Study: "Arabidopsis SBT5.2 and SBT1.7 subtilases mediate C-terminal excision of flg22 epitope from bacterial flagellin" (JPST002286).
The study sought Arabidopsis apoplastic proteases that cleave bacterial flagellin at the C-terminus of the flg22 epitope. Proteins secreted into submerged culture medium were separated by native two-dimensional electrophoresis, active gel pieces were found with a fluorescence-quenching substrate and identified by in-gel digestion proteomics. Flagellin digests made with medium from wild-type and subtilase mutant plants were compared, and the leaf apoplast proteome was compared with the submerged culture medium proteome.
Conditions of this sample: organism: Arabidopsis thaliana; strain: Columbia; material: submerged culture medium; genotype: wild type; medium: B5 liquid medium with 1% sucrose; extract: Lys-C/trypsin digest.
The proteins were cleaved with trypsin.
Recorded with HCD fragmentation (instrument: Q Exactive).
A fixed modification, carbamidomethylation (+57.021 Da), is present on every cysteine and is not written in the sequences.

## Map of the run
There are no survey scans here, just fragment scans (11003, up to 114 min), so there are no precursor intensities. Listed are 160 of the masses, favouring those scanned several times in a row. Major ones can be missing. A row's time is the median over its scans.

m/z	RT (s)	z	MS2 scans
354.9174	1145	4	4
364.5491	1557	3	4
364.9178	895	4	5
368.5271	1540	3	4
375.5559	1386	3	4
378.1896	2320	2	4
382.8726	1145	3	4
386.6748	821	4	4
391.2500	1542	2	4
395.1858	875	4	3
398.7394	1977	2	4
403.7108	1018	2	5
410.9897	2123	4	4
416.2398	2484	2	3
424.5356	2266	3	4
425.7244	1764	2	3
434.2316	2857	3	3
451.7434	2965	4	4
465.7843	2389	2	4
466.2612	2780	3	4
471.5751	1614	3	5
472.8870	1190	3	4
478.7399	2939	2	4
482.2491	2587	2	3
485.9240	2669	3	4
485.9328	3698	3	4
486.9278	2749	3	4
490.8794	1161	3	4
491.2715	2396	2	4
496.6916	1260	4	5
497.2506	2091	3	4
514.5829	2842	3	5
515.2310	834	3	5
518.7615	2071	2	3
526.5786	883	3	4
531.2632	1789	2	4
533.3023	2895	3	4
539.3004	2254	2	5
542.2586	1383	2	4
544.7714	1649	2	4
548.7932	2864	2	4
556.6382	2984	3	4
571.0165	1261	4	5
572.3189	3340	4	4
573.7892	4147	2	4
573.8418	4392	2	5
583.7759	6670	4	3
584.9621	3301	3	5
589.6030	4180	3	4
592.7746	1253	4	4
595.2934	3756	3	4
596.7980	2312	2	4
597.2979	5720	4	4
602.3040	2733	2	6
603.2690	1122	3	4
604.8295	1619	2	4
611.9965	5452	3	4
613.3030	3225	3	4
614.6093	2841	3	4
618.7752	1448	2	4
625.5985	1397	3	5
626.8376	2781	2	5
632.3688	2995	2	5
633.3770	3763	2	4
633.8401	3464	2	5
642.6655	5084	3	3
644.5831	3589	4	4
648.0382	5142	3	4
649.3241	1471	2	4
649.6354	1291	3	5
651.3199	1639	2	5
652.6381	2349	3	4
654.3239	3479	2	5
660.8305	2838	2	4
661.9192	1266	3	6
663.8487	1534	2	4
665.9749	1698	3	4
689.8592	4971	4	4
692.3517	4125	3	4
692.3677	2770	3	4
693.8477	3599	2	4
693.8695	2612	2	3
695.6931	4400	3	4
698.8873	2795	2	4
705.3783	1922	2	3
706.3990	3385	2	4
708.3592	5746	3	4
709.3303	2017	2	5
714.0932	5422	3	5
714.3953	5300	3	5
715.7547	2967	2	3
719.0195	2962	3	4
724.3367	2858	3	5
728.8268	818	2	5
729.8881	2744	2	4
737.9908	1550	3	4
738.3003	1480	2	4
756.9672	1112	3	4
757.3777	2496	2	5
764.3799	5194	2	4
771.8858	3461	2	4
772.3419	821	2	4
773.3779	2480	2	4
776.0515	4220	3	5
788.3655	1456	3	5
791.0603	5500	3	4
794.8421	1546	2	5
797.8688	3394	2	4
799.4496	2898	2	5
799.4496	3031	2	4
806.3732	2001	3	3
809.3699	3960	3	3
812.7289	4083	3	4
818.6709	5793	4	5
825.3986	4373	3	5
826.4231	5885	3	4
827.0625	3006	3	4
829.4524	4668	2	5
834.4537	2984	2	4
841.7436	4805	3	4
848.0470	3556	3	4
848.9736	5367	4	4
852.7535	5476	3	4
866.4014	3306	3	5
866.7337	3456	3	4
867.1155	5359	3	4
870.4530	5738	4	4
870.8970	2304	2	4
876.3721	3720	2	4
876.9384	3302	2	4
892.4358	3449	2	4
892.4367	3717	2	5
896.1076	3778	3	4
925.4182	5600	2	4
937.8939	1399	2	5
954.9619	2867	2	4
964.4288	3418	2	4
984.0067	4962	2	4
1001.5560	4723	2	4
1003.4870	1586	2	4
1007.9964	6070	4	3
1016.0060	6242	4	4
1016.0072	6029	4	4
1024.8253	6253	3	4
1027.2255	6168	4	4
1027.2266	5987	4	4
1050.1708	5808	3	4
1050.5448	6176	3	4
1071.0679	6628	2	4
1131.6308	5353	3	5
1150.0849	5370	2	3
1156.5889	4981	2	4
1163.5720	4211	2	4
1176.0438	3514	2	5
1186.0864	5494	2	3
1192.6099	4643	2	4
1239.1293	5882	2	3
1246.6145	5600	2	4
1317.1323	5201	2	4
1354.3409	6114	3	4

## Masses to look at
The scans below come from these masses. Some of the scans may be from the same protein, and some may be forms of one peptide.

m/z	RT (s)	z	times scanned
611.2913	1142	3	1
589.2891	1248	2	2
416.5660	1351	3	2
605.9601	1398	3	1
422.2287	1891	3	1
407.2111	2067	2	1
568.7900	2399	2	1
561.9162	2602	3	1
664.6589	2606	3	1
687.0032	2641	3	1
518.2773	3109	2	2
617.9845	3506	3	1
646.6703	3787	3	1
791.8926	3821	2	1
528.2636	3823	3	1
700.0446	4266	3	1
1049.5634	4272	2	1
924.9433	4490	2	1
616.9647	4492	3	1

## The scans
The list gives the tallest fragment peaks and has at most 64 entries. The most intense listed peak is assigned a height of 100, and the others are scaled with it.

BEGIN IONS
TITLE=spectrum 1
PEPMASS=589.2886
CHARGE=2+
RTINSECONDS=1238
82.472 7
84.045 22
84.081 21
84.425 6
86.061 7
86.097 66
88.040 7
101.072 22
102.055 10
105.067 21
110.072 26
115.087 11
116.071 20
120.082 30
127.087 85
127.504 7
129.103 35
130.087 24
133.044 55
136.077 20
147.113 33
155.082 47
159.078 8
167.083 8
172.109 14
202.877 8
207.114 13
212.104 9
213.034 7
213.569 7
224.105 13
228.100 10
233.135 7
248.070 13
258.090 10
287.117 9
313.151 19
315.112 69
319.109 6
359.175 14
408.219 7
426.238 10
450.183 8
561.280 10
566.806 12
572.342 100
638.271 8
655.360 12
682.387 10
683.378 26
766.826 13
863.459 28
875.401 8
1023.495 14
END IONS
Potential peptides: {"GPCYQPNTIK": 0.90}
Source protein: X8 domain-containing protein (At2g03505, A0A384LLR5, Arabidopsis thaliana)
Matched peaks: 84.05 imm(Q-NH3), 84.08 imm(K-NH3), 86.10 imm(L/I), 101.07 imm(Q), 127.09 a2, 129.10 y1-H2O, 130.09 y1-NH3, 133.04 imm(C(cam)), 136.08 imm(Y), 147.11 y1, 155.08 b2, 212.10 int PN, 258.09 int PC, 287.12 a3, 313.15 int PNT, 315.11 b3, 426.24 int PNTI, 572.34 y5, 682.39 y6-H2O, 683.38 y6-NH3, 863.46 y7, 1023.50 y8

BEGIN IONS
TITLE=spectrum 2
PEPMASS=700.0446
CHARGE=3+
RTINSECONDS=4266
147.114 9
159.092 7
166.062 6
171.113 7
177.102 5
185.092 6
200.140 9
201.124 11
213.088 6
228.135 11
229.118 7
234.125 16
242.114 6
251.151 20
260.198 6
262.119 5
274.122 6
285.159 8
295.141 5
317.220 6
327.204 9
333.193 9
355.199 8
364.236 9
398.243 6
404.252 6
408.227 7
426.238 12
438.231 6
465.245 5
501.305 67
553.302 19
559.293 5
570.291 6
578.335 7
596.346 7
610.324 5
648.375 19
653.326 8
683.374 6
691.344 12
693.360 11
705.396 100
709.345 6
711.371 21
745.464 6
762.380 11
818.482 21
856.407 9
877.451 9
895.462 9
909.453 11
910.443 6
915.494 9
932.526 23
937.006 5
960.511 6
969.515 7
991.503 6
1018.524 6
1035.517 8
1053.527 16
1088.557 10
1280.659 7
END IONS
Potential peptides: {"TGPGLGLDPSTGLNLGFPSGLK": 0.99}
Source protein: Probable pectinesterase/pectinesterase inhibitor 51 (PME51, Q9LXD9, Arabidopsis thaliana)
Matched peaks: 147.11 y1, 171.11 int GL, 185.09 int PS, 201.12 int LD-CO, 213.09 int DP, 228.14 a3, 229.12 int LD, 242.11 int PSG, 260.20 y2, 285.16 int GLN, 295.14 b4-H2O, 317.22 y3, 355.20 int PSGL, 398.24 a5, 404.25 y4, 408.23 b5-H2O, 426.24 b5, 465.25 b6-H2O, 501.31 y5, 553.30 int PGLGLD, 570.29 int PSTGLN, 578.34 b7-H2O, 596.35 b7, 648.38 y6, 683.37 a8, 693.36 b8-H2O, 705.40 y7, 711.37 b8, 818.48 y8, 877.45 b10-H2O, 895.46 b10, 915.49 y9-NH3, 932.53 y9, 1035.52 b12-H2O, 1053.53 b12, 1280.66 b14

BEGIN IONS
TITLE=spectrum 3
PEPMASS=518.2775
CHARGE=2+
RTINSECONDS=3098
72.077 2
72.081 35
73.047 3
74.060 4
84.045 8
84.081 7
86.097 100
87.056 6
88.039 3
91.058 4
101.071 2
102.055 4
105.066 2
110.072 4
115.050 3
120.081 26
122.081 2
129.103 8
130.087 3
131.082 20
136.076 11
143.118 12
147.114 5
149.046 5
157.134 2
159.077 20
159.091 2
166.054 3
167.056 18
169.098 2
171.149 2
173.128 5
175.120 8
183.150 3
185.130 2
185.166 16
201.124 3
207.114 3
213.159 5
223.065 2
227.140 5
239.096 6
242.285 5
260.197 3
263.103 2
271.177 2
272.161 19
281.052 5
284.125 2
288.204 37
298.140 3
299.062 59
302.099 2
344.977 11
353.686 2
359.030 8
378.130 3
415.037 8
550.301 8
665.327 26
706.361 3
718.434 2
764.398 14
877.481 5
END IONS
Potential peptides: {"SALVDFDLR": 0.99}
Source protein: Peroxidase 34 (PER34, Q9SMU8, Arabidopsis thaliana)
Matched peaks: 72.08 imm(V), 86.10 imm(L/I), 88.04 imm(D), 120.08 imm(F), 131.08 a2, 157.13 int AL-CO, 159.08 b2, 175.12 y1, 185.13 int AL, 185.17 int LV-CO, 213.16 int LV, 263.10 int DF, 271.18 y2-NH3, 272.16 b3, 288.20 y2, 378.13 int DFD, 550.30 y4, 665.33 y5, 764.40 y6, 877.48 y7

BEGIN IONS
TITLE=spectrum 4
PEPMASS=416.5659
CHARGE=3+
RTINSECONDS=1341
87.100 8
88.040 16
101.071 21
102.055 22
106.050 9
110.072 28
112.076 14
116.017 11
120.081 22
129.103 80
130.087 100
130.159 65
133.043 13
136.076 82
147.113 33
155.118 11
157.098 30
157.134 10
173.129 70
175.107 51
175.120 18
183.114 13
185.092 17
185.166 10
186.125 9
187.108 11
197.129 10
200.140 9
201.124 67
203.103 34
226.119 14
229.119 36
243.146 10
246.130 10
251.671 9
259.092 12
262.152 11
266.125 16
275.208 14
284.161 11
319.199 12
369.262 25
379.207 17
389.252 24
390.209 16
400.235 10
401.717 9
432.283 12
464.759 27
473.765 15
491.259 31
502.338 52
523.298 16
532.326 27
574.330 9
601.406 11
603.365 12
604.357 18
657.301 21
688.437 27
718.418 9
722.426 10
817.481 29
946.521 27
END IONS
Potential peptides: {"TTVEESVLNKK": 0.99}
Source protein: F3M18.16 (At1g28400, Q9SGN8, Arabidopsis thaliana)
Matched peaks: 102.06 imm(E), 129.10 y1-H2O, 130.09 y1-NH3, 147.11 y1, 175.11 a2, 185.09 b2-H2O, 203.10 b2, 251.67 y4^2, 275.21 y2, 284.16 b3-H2O, 389.25 y3, 400.24 y7-H2O^2, 464.76 y8-H2O^2, 473.77 y8^2, 502.34 y4, 523.30 y9^2, 601.41 y5, 688.44 y6, 817.48 y7, 946.52 y8

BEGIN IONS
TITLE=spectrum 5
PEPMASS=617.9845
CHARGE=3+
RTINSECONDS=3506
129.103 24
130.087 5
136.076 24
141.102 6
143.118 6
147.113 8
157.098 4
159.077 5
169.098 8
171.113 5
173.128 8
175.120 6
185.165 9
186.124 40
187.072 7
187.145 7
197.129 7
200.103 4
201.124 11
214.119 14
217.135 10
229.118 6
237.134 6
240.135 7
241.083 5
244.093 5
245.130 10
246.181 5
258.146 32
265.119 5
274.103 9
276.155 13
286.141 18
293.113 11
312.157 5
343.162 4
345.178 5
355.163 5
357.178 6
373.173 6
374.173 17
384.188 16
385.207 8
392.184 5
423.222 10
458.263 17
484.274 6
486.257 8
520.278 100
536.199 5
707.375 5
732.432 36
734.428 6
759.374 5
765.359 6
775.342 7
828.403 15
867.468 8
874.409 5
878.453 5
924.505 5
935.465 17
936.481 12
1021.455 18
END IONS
Potential peptides: {"ISEGVYEENVIVPFEK": 0.99}
Source protein: Probable pectinesterase/pectinesterase inhibitor 51 (PME51, Q9LXD9, Arabidopsis thaliana)
Matched peaks: 129.10 y1-H2O, 130.09 y1-NH3, 136.08 imm(Y), 147.11 y1, 173.13 a2, 201.12 b2, 258.15 y2-H2O, 274.10 int SEG, 276.16 y2, 286.14 int EGV, 312.16 b3-H2O, 343.16 int ENV, 373.17 int SEGV, 374.17 int PFE, 392.18 int VYE, 423.22 y3, 458.26 a5, 486.26 b5, 520.28 y4, 536.20 int YEEN, 732.43 y6, 1021.46 b9

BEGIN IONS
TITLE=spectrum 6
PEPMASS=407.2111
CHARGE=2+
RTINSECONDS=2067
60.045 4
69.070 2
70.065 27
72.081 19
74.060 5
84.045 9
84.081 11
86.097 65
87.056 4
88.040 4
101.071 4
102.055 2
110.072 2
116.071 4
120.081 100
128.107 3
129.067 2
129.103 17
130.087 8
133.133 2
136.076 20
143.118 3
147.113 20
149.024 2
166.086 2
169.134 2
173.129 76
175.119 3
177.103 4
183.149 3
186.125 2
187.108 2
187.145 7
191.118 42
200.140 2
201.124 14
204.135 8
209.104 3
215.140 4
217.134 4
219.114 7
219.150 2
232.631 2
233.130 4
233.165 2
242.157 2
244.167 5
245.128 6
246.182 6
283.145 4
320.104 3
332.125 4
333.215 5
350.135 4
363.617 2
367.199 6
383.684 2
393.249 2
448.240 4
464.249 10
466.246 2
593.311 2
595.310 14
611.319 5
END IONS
Potential peptides: {"AFFDSVK": 0.99}
Source protein: Beta-fructofuranosidase, insoluble isoenzyme CWINV6 (CWINV6, Q8W4S6, Arabidopsis thaliana)
Matched peaks: 60.05 imm(S), 72.08 imm(V), 84.08 imm(K-NH3), 88.04 imm(D), 120.08 imm(F), 129.10 y1-H2O, 130.09 y1-NH3, 147.11 y1, 191.12 a2, 219.11 b2, 246.18 y2, 332.13 int FDS-H2O, 333.22 y3, 350.14 int FDS, 448.24 y4, 595.31 y5

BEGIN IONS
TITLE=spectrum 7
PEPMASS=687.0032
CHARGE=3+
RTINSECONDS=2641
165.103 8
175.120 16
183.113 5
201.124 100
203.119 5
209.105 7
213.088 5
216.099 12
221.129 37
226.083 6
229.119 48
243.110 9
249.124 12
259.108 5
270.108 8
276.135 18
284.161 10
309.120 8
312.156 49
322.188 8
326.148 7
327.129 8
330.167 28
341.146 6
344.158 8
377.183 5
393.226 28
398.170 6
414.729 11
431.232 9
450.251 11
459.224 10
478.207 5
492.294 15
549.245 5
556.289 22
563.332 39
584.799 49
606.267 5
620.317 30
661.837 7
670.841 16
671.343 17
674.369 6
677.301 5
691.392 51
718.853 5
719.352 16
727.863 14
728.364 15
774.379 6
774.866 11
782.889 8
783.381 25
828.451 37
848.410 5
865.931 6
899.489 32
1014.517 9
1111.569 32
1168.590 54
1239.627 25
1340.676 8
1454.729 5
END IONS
Potential peptides: {"DLTFQNTAGPDAHQAVAFR": 0.99}
Source protein: Probable pectinesterase/pectinesterase inhibitor 51 (PME51, Q9LXD9, Arabidopsis thaliana)
Matched peaks: 175.12 y1, 201.12 a2, 209.11 int AH, 213.09 int PD, 216.10 int NT, 221.13 int TF-CO, 229.12 b2, 243.11 int QN, 249.12 int TF, 270.11 int GPD, 276.14 int FQ, 312.16 b3-H2O, 322.19 y2, 326.15 int QNT-H2O, 330.17 b3, 341.15 int AGPD, 344.16 int QNT, 377.18 int TFQ, 393.23 y3, 414.73 y7^2, 450.25 y8^2, 459.22 b4-H2O, 492.29 y4, 549.25 int PDAHQ, 556.29 y10^2, 563.33 y5, 584.80 y11^2, 620.32 y12^2, 661.84 y13-H2O^2, 670.84 y13^2, 671.34 y13^2 isotope, 674.37 y6-NH3, 691.39 y6, 718.85 y14-H2O^2, 719.35 y14-NH3^2, 727.86 y14^2, 728.36 y14^2 isotope, 782.89 y15-H2O^2, 783.38 y15-NH3^2, 828.45 y7, 899.49 y8, 1014.52 y9, 1111.57 y10, 1168.59 y11, 1239.63 y12, 1340.68 y13, 1454.73 y14

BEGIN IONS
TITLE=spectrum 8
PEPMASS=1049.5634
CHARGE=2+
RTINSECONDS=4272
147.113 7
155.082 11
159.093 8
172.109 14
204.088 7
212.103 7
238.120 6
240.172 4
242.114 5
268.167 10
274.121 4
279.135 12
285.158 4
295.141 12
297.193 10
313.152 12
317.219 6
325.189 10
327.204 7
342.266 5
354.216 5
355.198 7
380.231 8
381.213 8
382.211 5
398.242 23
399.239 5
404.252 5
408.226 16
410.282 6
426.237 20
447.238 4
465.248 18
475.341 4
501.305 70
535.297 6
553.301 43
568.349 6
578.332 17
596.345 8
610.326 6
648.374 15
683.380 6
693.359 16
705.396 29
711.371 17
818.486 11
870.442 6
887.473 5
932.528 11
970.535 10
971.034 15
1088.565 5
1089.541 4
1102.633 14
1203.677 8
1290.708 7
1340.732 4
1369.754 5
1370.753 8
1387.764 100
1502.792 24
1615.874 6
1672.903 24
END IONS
Same neutral mass as scan 2, at another charge and at about the same time. Shared peaks include scan 2's y1, y3, y4, y5, y6, y7, y8 and y9.
Potential peptides: {"TGPGLGLDPSTGLNLGFPSGLK": 0.99}
Source protein: Probable pectinesterase/pectinesterase inhibitor 51 (PME51, Q9LXD9, Arabidopsis thaliana)
Matched peaks: 147.11 y1, 155.08 int GP, 212.10 int GPG, 238.12 b3-H2O, 242.11 int PSG, 268.17 int PGL, 285.16 a4, 295.14 b4-H2O, 313.15 b4, 317.22 y3, 325.19 int GPGL, 355.20 int PSGL, 398.24 a5, 404.25 y4, 408.23 b5-H2O, 426.24 b5, 465.25 b6-H2O, 501.31 y5, 553.30 int PGLGLD, 568.35 a7, 578.33 b7-H2O, 596.35 b7, 648.37 y6, 683.38 a8, 693.36 b8-H2O, 705.40 y7, 711.37 b8, 818.49 y8, 932.53 y9, 970.54 y20^2, 971.03 y20^2 isotope, 1102.63 y11, 1203.68 y12, 1290.71 y13, 1369.75 y14-H2O, 1387.76 y14, 1502.79 y15, 1615.87 y16, 1672.90 y17

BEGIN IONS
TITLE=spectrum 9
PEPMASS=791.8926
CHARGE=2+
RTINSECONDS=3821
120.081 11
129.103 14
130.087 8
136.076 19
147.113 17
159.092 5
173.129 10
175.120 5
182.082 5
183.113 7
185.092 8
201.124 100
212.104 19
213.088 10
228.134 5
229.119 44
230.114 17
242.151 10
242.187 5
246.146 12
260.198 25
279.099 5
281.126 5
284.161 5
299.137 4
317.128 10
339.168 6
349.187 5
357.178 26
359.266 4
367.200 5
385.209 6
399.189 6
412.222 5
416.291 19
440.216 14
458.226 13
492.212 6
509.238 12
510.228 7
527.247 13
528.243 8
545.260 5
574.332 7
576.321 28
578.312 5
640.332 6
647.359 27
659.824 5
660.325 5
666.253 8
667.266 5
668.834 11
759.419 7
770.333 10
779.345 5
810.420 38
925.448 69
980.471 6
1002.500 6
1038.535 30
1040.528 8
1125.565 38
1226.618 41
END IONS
Potential peptides: {"DLQTSIDYACGVLK": 0.99}
Source protein: X8 domain-containing protein (At2g03505, A0A384LLR5, Arabidopsis thaliana)
Matched peaks: 129.10 y1-H2O, 130.09 y1-NH3, 136.08 imm(Y), 147.11 y1, 201.12 a2, 212.10 int QT-H2O, 229.12 b2, 230.11 int QT, 242.15 int LQ, 242.19 y2-H2O, 260.20 y2, 279.10 int DY, 317.13 int CGV, 339.17 b3-H2O, 357.18 b3, 359.27 y3, 416.29 y4, 440.22 b4-H2O, 458.23 b4, 527.25 b5-H2O, 545.26 b5, 576.32 y5, 640.33 b6-H2O, 647.36 y6, 668.83 y12-H2O^2, 810.42 y7, 925.45 y8, 1038.54 y9, 1125.57 y10, 1226.62 y11

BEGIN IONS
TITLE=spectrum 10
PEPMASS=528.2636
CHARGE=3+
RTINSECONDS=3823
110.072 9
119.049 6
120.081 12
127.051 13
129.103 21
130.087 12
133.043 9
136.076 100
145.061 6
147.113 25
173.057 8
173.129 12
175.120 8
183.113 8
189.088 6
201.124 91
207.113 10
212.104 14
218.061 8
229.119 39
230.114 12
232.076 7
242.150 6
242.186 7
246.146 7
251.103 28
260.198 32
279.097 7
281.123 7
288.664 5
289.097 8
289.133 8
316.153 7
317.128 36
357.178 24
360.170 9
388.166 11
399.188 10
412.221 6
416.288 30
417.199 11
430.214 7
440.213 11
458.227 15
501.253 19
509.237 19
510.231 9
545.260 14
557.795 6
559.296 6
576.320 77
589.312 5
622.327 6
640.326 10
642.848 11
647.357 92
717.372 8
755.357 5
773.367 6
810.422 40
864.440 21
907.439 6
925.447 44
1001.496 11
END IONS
Same neutral mass as scan 9, at another charge and at about the same time. Recurring here: scan 9's b5, y1, y2, y4, y5, y6, y7 and y8.
Potential peptides: {"DLQTSIDYACGVLK": 0.99}
Source protein: X8 domain-containing protein (At2g03505, A0A384LLR5, Arabidopsis thaliana)
Matched peaks: 129.10 y1-H2O, 130.09 y1-NH3, 133.04 imm(C(cam)), 136.08 imm(Y), 147.11 y1, 189.09 int TS, 201.12 a2, 212.10 int QT-H2O, 218.06 int CG, 229.12 b2, 230.11 int QT, 232.08 int AC, 242.15 int LQ, 242.19 y2-H2O, 251.10 int DY-CO, 260.20 y2, 279.10 int DY, 288.66 y5^2, 289.10 int ACG, 316.15 int SID, 317.13 int CGV, 357.18 b3, 388.17 int ACGV, 416.29 y4, 417.20 int TSID, 430.21 int CGVL, 440.21 b4-H2O, 458.23 b4, 545.26 b5, 559.30 y5-NH3, 576.32 y5, 640.33 b6-H2O, 647.36 y6, 755.36 b7-H2O, 773.37 b7, 810.42 y7, 907.44 y8-H2O, 925.45 y8

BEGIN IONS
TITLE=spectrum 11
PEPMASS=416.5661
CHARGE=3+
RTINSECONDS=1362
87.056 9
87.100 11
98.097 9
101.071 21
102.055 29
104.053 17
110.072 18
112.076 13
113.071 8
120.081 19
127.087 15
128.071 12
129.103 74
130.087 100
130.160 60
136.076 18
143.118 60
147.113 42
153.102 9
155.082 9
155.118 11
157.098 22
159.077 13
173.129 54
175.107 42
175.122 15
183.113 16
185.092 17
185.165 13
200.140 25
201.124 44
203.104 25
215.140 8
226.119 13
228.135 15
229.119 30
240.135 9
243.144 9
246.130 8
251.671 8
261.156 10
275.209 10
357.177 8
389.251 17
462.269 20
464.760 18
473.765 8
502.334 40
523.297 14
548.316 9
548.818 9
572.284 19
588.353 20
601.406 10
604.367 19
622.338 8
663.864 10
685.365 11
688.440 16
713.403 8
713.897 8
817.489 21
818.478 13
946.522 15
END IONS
The same precursor as scan 4 and at about the same time. Recurring here: scan 4's y4, y4^2, y5, y6, y7, y8, y8^2 and y9^2.
Potential peptides: {"TTVEESVLNKK": 0.99}
Source protein: F3M18.16 (At1g28400, Q9SGN8, Arabidopsis thaliana)
Matched peaks: 87.06 imm(N), 102.06 imm(E), 129.10 y1-H2O, 130.09 y1-NH3, 147.11 y1, 175.11 a2, 185.09 b2-H2O, 203.10 b2, 251.67 y4^2, 275.21 y2, 389.25 y3, 464.76 y8-H2O^2, 473.77 y8^2, 502.33 y4, 523.30 y9^2, 601.41 y5, 688.44 y6, 817.49 y7, 946.52 y8

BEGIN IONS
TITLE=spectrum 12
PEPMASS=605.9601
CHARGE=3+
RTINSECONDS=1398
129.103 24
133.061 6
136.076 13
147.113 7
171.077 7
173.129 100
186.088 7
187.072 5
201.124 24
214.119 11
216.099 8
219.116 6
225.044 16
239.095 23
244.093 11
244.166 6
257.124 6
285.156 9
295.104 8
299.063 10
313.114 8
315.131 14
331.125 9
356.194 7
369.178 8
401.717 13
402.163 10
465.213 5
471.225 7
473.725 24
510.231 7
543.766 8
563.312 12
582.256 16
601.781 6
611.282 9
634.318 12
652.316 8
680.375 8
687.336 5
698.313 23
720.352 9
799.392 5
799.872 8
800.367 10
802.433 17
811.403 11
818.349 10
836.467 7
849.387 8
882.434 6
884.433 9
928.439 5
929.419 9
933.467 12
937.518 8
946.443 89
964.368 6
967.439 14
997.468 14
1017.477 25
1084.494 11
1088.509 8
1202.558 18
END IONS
Potential peptides: {"TVQDAVNAAPEDNGMRK": 0.99}
Source protein: Probable pectinesterase/pectinesterase inhibitor 51 (PME51, Q9LXD9, Arabidopsis thaliana)
Matched peaks: 129.10 y1-H2O, 147.11 y1, 173.13 a2, 186.09 int NA, 187.07 int DA, 201.12 b2, 214.12 int VN, 216.10 int QD-CO, 244.09 int QD, 257.12 int NAA, 285.16 int AVN, 315.13 int QDA, 356.19 int AVNA, 369.18 int AAPE, 465.21 y8-NH3^2, 473.73 y8^2, 601.78 y11^2, 720.35 y6, 799.39 b8, 799.87 y15-NH3^2, 800.37 y15-NH3^2 isotope, 849.39 y7, 928.44 y8-H2O, 929.42 y8-NH3, 946.44 y8, 1017.48 y9, 1088.51 y10, 1202.56 y11

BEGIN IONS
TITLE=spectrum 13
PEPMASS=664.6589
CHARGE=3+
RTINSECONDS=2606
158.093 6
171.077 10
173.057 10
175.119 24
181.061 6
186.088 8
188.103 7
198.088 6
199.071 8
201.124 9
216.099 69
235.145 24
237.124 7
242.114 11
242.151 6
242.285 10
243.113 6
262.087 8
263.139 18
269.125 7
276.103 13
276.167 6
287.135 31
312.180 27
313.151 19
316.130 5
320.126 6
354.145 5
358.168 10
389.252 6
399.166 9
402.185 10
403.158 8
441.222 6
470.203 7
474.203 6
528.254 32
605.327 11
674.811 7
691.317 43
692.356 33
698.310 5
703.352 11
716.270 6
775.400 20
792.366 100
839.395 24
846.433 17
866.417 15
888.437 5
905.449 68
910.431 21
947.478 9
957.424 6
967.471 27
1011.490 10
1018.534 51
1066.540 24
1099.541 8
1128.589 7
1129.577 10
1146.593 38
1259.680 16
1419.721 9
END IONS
Potential peptides: {"TNAANTCLQLLTYSEHR": 0.99}
Source protein: Probable pectinesterase/pectinesterase inhibitor 51 (PME51, Q9LXD9, Arabidopsis thaliana)
Matched peaks: 158.09 y1-NH3, 175.12 y1, 186.09 int NA, 188.10 a2, 198.09 b2-H2O, 199.07 b2-NH3, 216.10 b2, 242.15 int LQ, 262.09 int TC, 269.13 b3-H2O, 287.14 b3, 312.18 y2, 354.15 int SEH, 402.19 int CLQ, 441.22 y3, 528.25 y4, 691.32 y5, 716.27 b7-NH3, 792.37 y6, 905.45 y7, 1018.53 y8, 1128.59 y9-H2O, 1129.58 y9-NH3, 1146.59 y9, 1259.68 y10, 1419.72 y11

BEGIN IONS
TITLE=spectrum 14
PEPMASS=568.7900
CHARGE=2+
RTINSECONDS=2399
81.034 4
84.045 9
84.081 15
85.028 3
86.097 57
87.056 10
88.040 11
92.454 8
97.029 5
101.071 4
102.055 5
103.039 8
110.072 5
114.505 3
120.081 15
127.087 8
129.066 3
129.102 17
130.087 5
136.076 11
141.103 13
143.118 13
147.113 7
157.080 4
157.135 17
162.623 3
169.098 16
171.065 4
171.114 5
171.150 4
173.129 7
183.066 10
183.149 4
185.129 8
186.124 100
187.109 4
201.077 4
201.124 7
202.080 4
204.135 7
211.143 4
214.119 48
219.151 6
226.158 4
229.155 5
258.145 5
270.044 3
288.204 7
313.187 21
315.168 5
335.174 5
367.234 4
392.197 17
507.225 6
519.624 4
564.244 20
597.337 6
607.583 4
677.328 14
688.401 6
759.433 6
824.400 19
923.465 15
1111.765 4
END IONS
Potential peptides: {"NVVFIGDGMGK": 0.95}
Source protein: Probable pectinesterase/pectinesterase inhibitor 51 (PME51, Q9LXD9, Arabidopsis thaliana) (or a close relative)
Matched peaks: 84.08 imm(K-NH3), 86.10 imm(L/I), 87.06 a1, 88.04 imm(D), 120.08 imm(F), 129.10 y1-H2O, 130.09 y1-NH3, 143.12 int IG-CO, 147.11 y1, 171.11 int IG, 186.12 a2, 187.11 y2-NH3, 204.14 y2, 214.12 b2, 313.19 b3, 335.17 y3, 392.20 y4, 507.23 y5, 564.24 y6, 677.33 y7, 824.40 y8, 923.47 y9

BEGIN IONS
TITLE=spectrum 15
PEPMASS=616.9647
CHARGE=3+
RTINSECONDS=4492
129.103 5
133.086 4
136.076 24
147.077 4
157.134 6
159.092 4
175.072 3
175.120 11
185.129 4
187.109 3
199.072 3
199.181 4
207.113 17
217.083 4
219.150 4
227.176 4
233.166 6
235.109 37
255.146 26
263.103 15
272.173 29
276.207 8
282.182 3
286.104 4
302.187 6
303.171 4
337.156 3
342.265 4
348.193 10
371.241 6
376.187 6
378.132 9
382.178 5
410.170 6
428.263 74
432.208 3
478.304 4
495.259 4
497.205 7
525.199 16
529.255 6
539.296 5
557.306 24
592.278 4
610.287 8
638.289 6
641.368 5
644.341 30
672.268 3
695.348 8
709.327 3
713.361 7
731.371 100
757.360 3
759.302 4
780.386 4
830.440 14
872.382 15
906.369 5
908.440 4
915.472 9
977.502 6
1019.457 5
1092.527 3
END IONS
Potential peptides: {"YAIFDFDFVSSEGVPR": 0.99}
Source protein: Actin-depolymerizing factor 3 (ADF3, Q9ZSK4, Arabidopsis thaliana)
Matched peaks: 136.08 imm(Y), 147.08 int SS-CO, 157.13 int AI-CO, 175.07 int SS, 175.12 y1, 185.13 int AI, 187.11 int VS, 199.07 int SE-H2O, 207.11 a2, 217.08 int SE, 235.11 b2, 255.15 y2-NH3, 263.10 int FD, 272.17 y2, 348.19 b3, 371.24 y3, 376.19 int IFD, 378.13 int DFD, 410.17 int FDF, 428.26 y4, 495.26 b4, 525.20 int FDFD, 539.30 y5-H2O, 557.31 y5, 592.28 b5-H2O, 610.29 b5, 644.34 y6, 713.36 y7-H2O, 731.37 y7, 757.36 b6, 830.44 y8, 872.38 b7, 977.50 y9, 1019.46 b8, 1092.53 y10

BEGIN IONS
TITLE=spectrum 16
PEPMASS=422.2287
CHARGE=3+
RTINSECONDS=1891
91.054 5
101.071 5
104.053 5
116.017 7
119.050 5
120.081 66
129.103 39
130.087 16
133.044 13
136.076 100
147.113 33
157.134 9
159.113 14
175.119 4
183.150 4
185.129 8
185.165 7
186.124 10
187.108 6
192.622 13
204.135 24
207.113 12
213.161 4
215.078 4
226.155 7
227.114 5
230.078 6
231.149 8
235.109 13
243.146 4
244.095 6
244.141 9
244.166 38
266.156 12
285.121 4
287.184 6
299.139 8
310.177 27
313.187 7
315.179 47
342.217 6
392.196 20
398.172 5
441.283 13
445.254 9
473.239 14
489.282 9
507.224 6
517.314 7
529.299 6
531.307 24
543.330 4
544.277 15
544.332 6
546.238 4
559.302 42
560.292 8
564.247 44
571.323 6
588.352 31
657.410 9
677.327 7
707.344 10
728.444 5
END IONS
Against scan 14, the neutral mass is about 128.10 Da heavier. Shared peaks include scan 14's y1, y2, y4, y5, y6 and y7. Shifted by that mass: that scan's b2 to 342.22 (b3 here), b3 to 441.28 (b4 here).
Potential peptides: {"KNVVFIGDGMGK": 0.95}
Source protein: Probable pectinesterase/pectinesterase inhibitor 51 (PME51, Q9LXD9, Arabidopsis thaliana) (or a close relative)
Matched peaks: 104.05 imm(M), 120.08 imm(F), 129.10 y1-H2O, 130.09 y1-NH3, 147.11 y1, 186.12 y2-H2O, 187.11 y2-NH3, 204.14 y2, 230.08 int GDG, 243.15 b2, 313.19 int NVV, 342.22 b3, 392.20 y4, 441.28 b4, 507.22 y5, 546.24 y6-H2O, 564.25 y6, 571.32 b5-NH3, 588.35 b5, 677.33 y7

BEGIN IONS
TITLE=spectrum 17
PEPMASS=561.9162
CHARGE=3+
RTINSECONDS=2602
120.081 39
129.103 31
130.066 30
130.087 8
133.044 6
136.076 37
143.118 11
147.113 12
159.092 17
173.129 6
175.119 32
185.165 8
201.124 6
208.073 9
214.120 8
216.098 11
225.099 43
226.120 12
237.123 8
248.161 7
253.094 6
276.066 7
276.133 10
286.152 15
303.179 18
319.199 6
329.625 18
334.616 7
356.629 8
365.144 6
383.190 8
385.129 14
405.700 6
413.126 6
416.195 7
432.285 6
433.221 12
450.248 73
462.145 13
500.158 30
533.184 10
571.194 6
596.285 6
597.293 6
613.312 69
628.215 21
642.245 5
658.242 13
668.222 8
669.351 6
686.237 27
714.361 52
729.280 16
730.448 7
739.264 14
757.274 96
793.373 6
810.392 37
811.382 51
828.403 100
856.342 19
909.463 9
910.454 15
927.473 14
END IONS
Potential peptides: {"SHCDWAVNTYFQR": 0.99}
Source protein: X8 domain-containing protein (At2g03505, A0A384LLR5, Arabidopsis thaliana)
Matched peaks: 120.08 imm(F), 133.04 imm(C(cam)), 136.08 imm(Y), 159.09 imm(W), 175.12 y1, 214.12 int VN, 216.10 int NT, 225.10 b2, 276.07 int CD, 276.13 int FQ, 286.15 y2-NH3, 303.18 y2, 334.62 b5-H2O^2, 385.13 b3, 405.70 y6-H2O^2, 413.13 int HCD, 433.22 y3-NH3, 450.25 y3, 462.15 int CDW, 500.16 b4, 533.18 int CDWA, 596.29 y4-NH3, 613.31 y4, 658.24 a5, 668.22 b5-H2O, 686.24 b5, 714.36 y5, 729.28 a6, 739.26 b6-H2O, 757.27 b6, 810.39 y6-H2O, 811.38 y6-NH3, 828.40 y6, 856.34 b7, 909.46 y7-H2O, 910.45 y7-NH3, 927.47 y7

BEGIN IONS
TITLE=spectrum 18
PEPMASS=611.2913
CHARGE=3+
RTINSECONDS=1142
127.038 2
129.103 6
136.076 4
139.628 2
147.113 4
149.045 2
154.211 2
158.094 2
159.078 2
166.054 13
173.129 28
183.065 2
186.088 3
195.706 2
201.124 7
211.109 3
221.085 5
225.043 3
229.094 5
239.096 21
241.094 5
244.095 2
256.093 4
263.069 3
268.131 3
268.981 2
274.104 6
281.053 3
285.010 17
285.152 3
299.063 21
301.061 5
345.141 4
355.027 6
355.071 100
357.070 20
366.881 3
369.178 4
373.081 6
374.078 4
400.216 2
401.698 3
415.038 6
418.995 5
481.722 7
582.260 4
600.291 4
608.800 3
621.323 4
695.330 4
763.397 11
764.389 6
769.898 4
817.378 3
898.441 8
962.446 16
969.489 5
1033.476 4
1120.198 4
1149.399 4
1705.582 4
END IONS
Compared with scan 12, this peptide measures about 15.99 Da heavier. Recurring here: that scan's b2 and y1. Moved by the same mass, divided by the ion's charge: scan 12's y8 to 962.45, y8^2 to 481.72, y9 to 1033.48.
Potential peptides: {"TVQDAVNAAPEDNGM[Oxidation]RK": 0.90}
Source protein: Probable pectinesterase/pectinesterase inhibitor 51 (PME51, Q9LXD9, Arabidopsis thaliana)
Matched peaks: 129.10 y1-H2O, 147.11 y1, 173.13 a2, 201.12 b2, 481.72 y8^2, 621.32 y5, 898.44 y8-CH4SO, 962.45 y8, 1033.48 y9

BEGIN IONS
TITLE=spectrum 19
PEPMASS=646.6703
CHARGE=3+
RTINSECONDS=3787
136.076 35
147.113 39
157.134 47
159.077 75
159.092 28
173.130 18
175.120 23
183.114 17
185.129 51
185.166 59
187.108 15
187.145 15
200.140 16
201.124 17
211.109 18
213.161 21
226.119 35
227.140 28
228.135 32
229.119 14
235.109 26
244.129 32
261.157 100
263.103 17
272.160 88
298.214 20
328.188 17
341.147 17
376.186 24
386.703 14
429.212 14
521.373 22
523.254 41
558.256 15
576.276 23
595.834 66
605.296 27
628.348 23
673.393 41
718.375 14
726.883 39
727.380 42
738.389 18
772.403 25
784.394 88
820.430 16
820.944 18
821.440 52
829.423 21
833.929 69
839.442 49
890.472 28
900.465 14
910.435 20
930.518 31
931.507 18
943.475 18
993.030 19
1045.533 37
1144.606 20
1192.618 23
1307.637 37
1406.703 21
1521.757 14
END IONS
Potential peptides: {"SALVDFDLRTPTVFDNK": 0.99}
Source protein: Peroxidase 34 (PER34, Q9SMU8, Arabidopsis thaliana)
Matched peaks: 147.11 y1, 157.13 int AL-CO, 159.08 b2, 173.13 int TV-CO, 183.11 int TV-H2O, 185.13 int AL, 185.17 int LV-CO, 201.12 int TV, 213.16 int LV, 229.12 int DL, 235.11 int DF-CO, 244.13 y2-NH3, 261.16 y2, 263.10 int DF, 272.16 b3, 328.19 int LVD, 376.19 y3, 523.25 y4, 595.83 y10^2, 605.30 y5-NH3, 718.38 y12-NH3^2, 726.88 y12^2, 727.38 y12^2 isotope, 784.39 y13^2, 820.43 y7, 833.93 y14^2, 890.47 y15^2
Another precursor seems to contribute: VQWMHIDMAGPVWNEK (3+, m/z 647.64): 228.14 b2, 576.28 y4, 772.40 y6, 829.42 y7, 900.47 y8

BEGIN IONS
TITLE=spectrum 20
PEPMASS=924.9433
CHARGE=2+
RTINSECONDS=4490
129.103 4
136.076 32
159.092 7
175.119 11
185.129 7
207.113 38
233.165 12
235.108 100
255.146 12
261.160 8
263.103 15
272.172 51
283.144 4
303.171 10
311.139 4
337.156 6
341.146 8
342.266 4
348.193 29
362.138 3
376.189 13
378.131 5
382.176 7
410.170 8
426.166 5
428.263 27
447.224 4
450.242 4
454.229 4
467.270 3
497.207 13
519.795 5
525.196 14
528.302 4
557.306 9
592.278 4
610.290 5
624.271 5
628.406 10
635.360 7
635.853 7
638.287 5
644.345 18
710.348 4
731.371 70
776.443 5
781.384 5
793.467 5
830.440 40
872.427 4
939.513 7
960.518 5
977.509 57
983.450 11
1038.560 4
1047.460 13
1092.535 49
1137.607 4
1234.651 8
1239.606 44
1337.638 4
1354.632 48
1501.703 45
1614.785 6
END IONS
Same neutral mass as scan 15, at another charge and at about the same time. Shared peaks include that scan's y2, y4, y5, y6, y7, y8, y9 and y10.
Potential peptides: {"YAIFDFDFVSSEGVPR": 0.99}
Source protein: Actin-depolymerizing factor 3 (ADF3, Q9ZSK4, Arabidopsis thaliana)
Matched peaks: 136.08 imm(Y), 175.12 y1, 185.13 int AI, 207.11 a2, 233.17 int IF-CO, 235.11 b2, 255.15 y2-NH3, 261.16 int IF, 263.10 int FD, 272.17 y2, 348.19 b3, 376.19 int IFD, 378.13 int DFD, 410.17 int FDF, 428.26 y4, 447.22 int AIFD, 525.20 int FDFD, 557.31 y5, 592.28 b5-H2O, 610.29 b5, 644.35 y6, 731.37 y7, 830.44 y8, 977.51 y9, 1092.54 y10, 1239.61 y11, 1354.63 y12, 1501.70 y13, 1614.79 y14

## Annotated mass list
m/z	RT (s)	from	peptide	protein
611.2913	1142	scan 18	TVQDAVNAAPEDNGM[Oxidation]RK	PME51
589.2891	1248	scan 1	GPCYQPNTIK	X8 domain-containing protein (A0A384LLR5)
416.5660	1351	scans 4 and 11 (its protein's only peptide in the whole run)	TTVEESVLNKK	F3M18.16 (Q9SGN8) (rests on one peptide)
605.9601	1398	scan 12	TVQDAVNAAPEDNGMRK	PME51
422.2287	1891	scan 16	KNVVFIGDGMGK	PME51 (or a close relative)
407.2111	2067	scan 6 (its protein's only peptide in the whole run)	AFFDSVK	CWINV6 (rests on one peptide)
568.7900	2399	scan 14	NVVFIGDGMGK	PME51 (or a close relative)
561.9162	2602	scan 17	SHCDWAVNTYFQR	X8 domain-containing protein (A0A384LLR5)
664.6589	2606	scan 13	TNAANTCLQLLTYSEHR	PME51
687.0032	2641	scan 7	DLTFQNTAGPDAHQAVAFR	PME51
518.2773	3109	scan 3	SALVDFDLR	PER34
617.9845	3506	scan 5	ISEGVYEENVIVPFEK	PME51
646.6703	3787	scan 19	SALVDFDLRTPTVFDNK	PER34
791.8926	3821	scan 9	DLQTSIDYACGVLK	X8 domain-containing protein (A0A384LLR5)
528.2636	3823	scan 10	DLQTSIDYACGVLK	X8 domain-containing protein (A0A384LLR5)
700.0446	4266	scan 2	TGPGLGLDPSTGLNLGFPSGLK	PME51
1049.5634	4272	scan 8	TGPGLGLDPSTGLNLGFPSGLK	PME51
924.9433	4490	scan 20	YAIFDFDFVSSEGVPR	ADF3
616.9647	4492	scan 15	YAIFDFDFVSSEGVPR	ADF3

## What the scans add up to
- Scans 1, 9, 10 and 17: 3 peptides of X8 domain-containing protein (At2g03505, A0A384LLR5, Arabidopsis thaliana). These scans cover residues 32-45 and 54-76 of its 168 residues.
- Scans 2, 5, 7, 8, 12, 13, 14, 16 and 18: 7 peptides of Probable pectinesterase/pectinesterase inhibitor 51 (PME51, Q9LXD9, Arabidopsis thaliana). These scans cover residues 110-126, 217-238, 253-269, 274-301 and 334-352 of its 551 residues. 2 of the peptides could also come from a close relative.
- Scans 3 and 19: 2 peptides of Peroxidase 34 (PER34, Q9SMU8, Arabidopsis thaliana). These scans cover residues 246-262 of its 353 residues.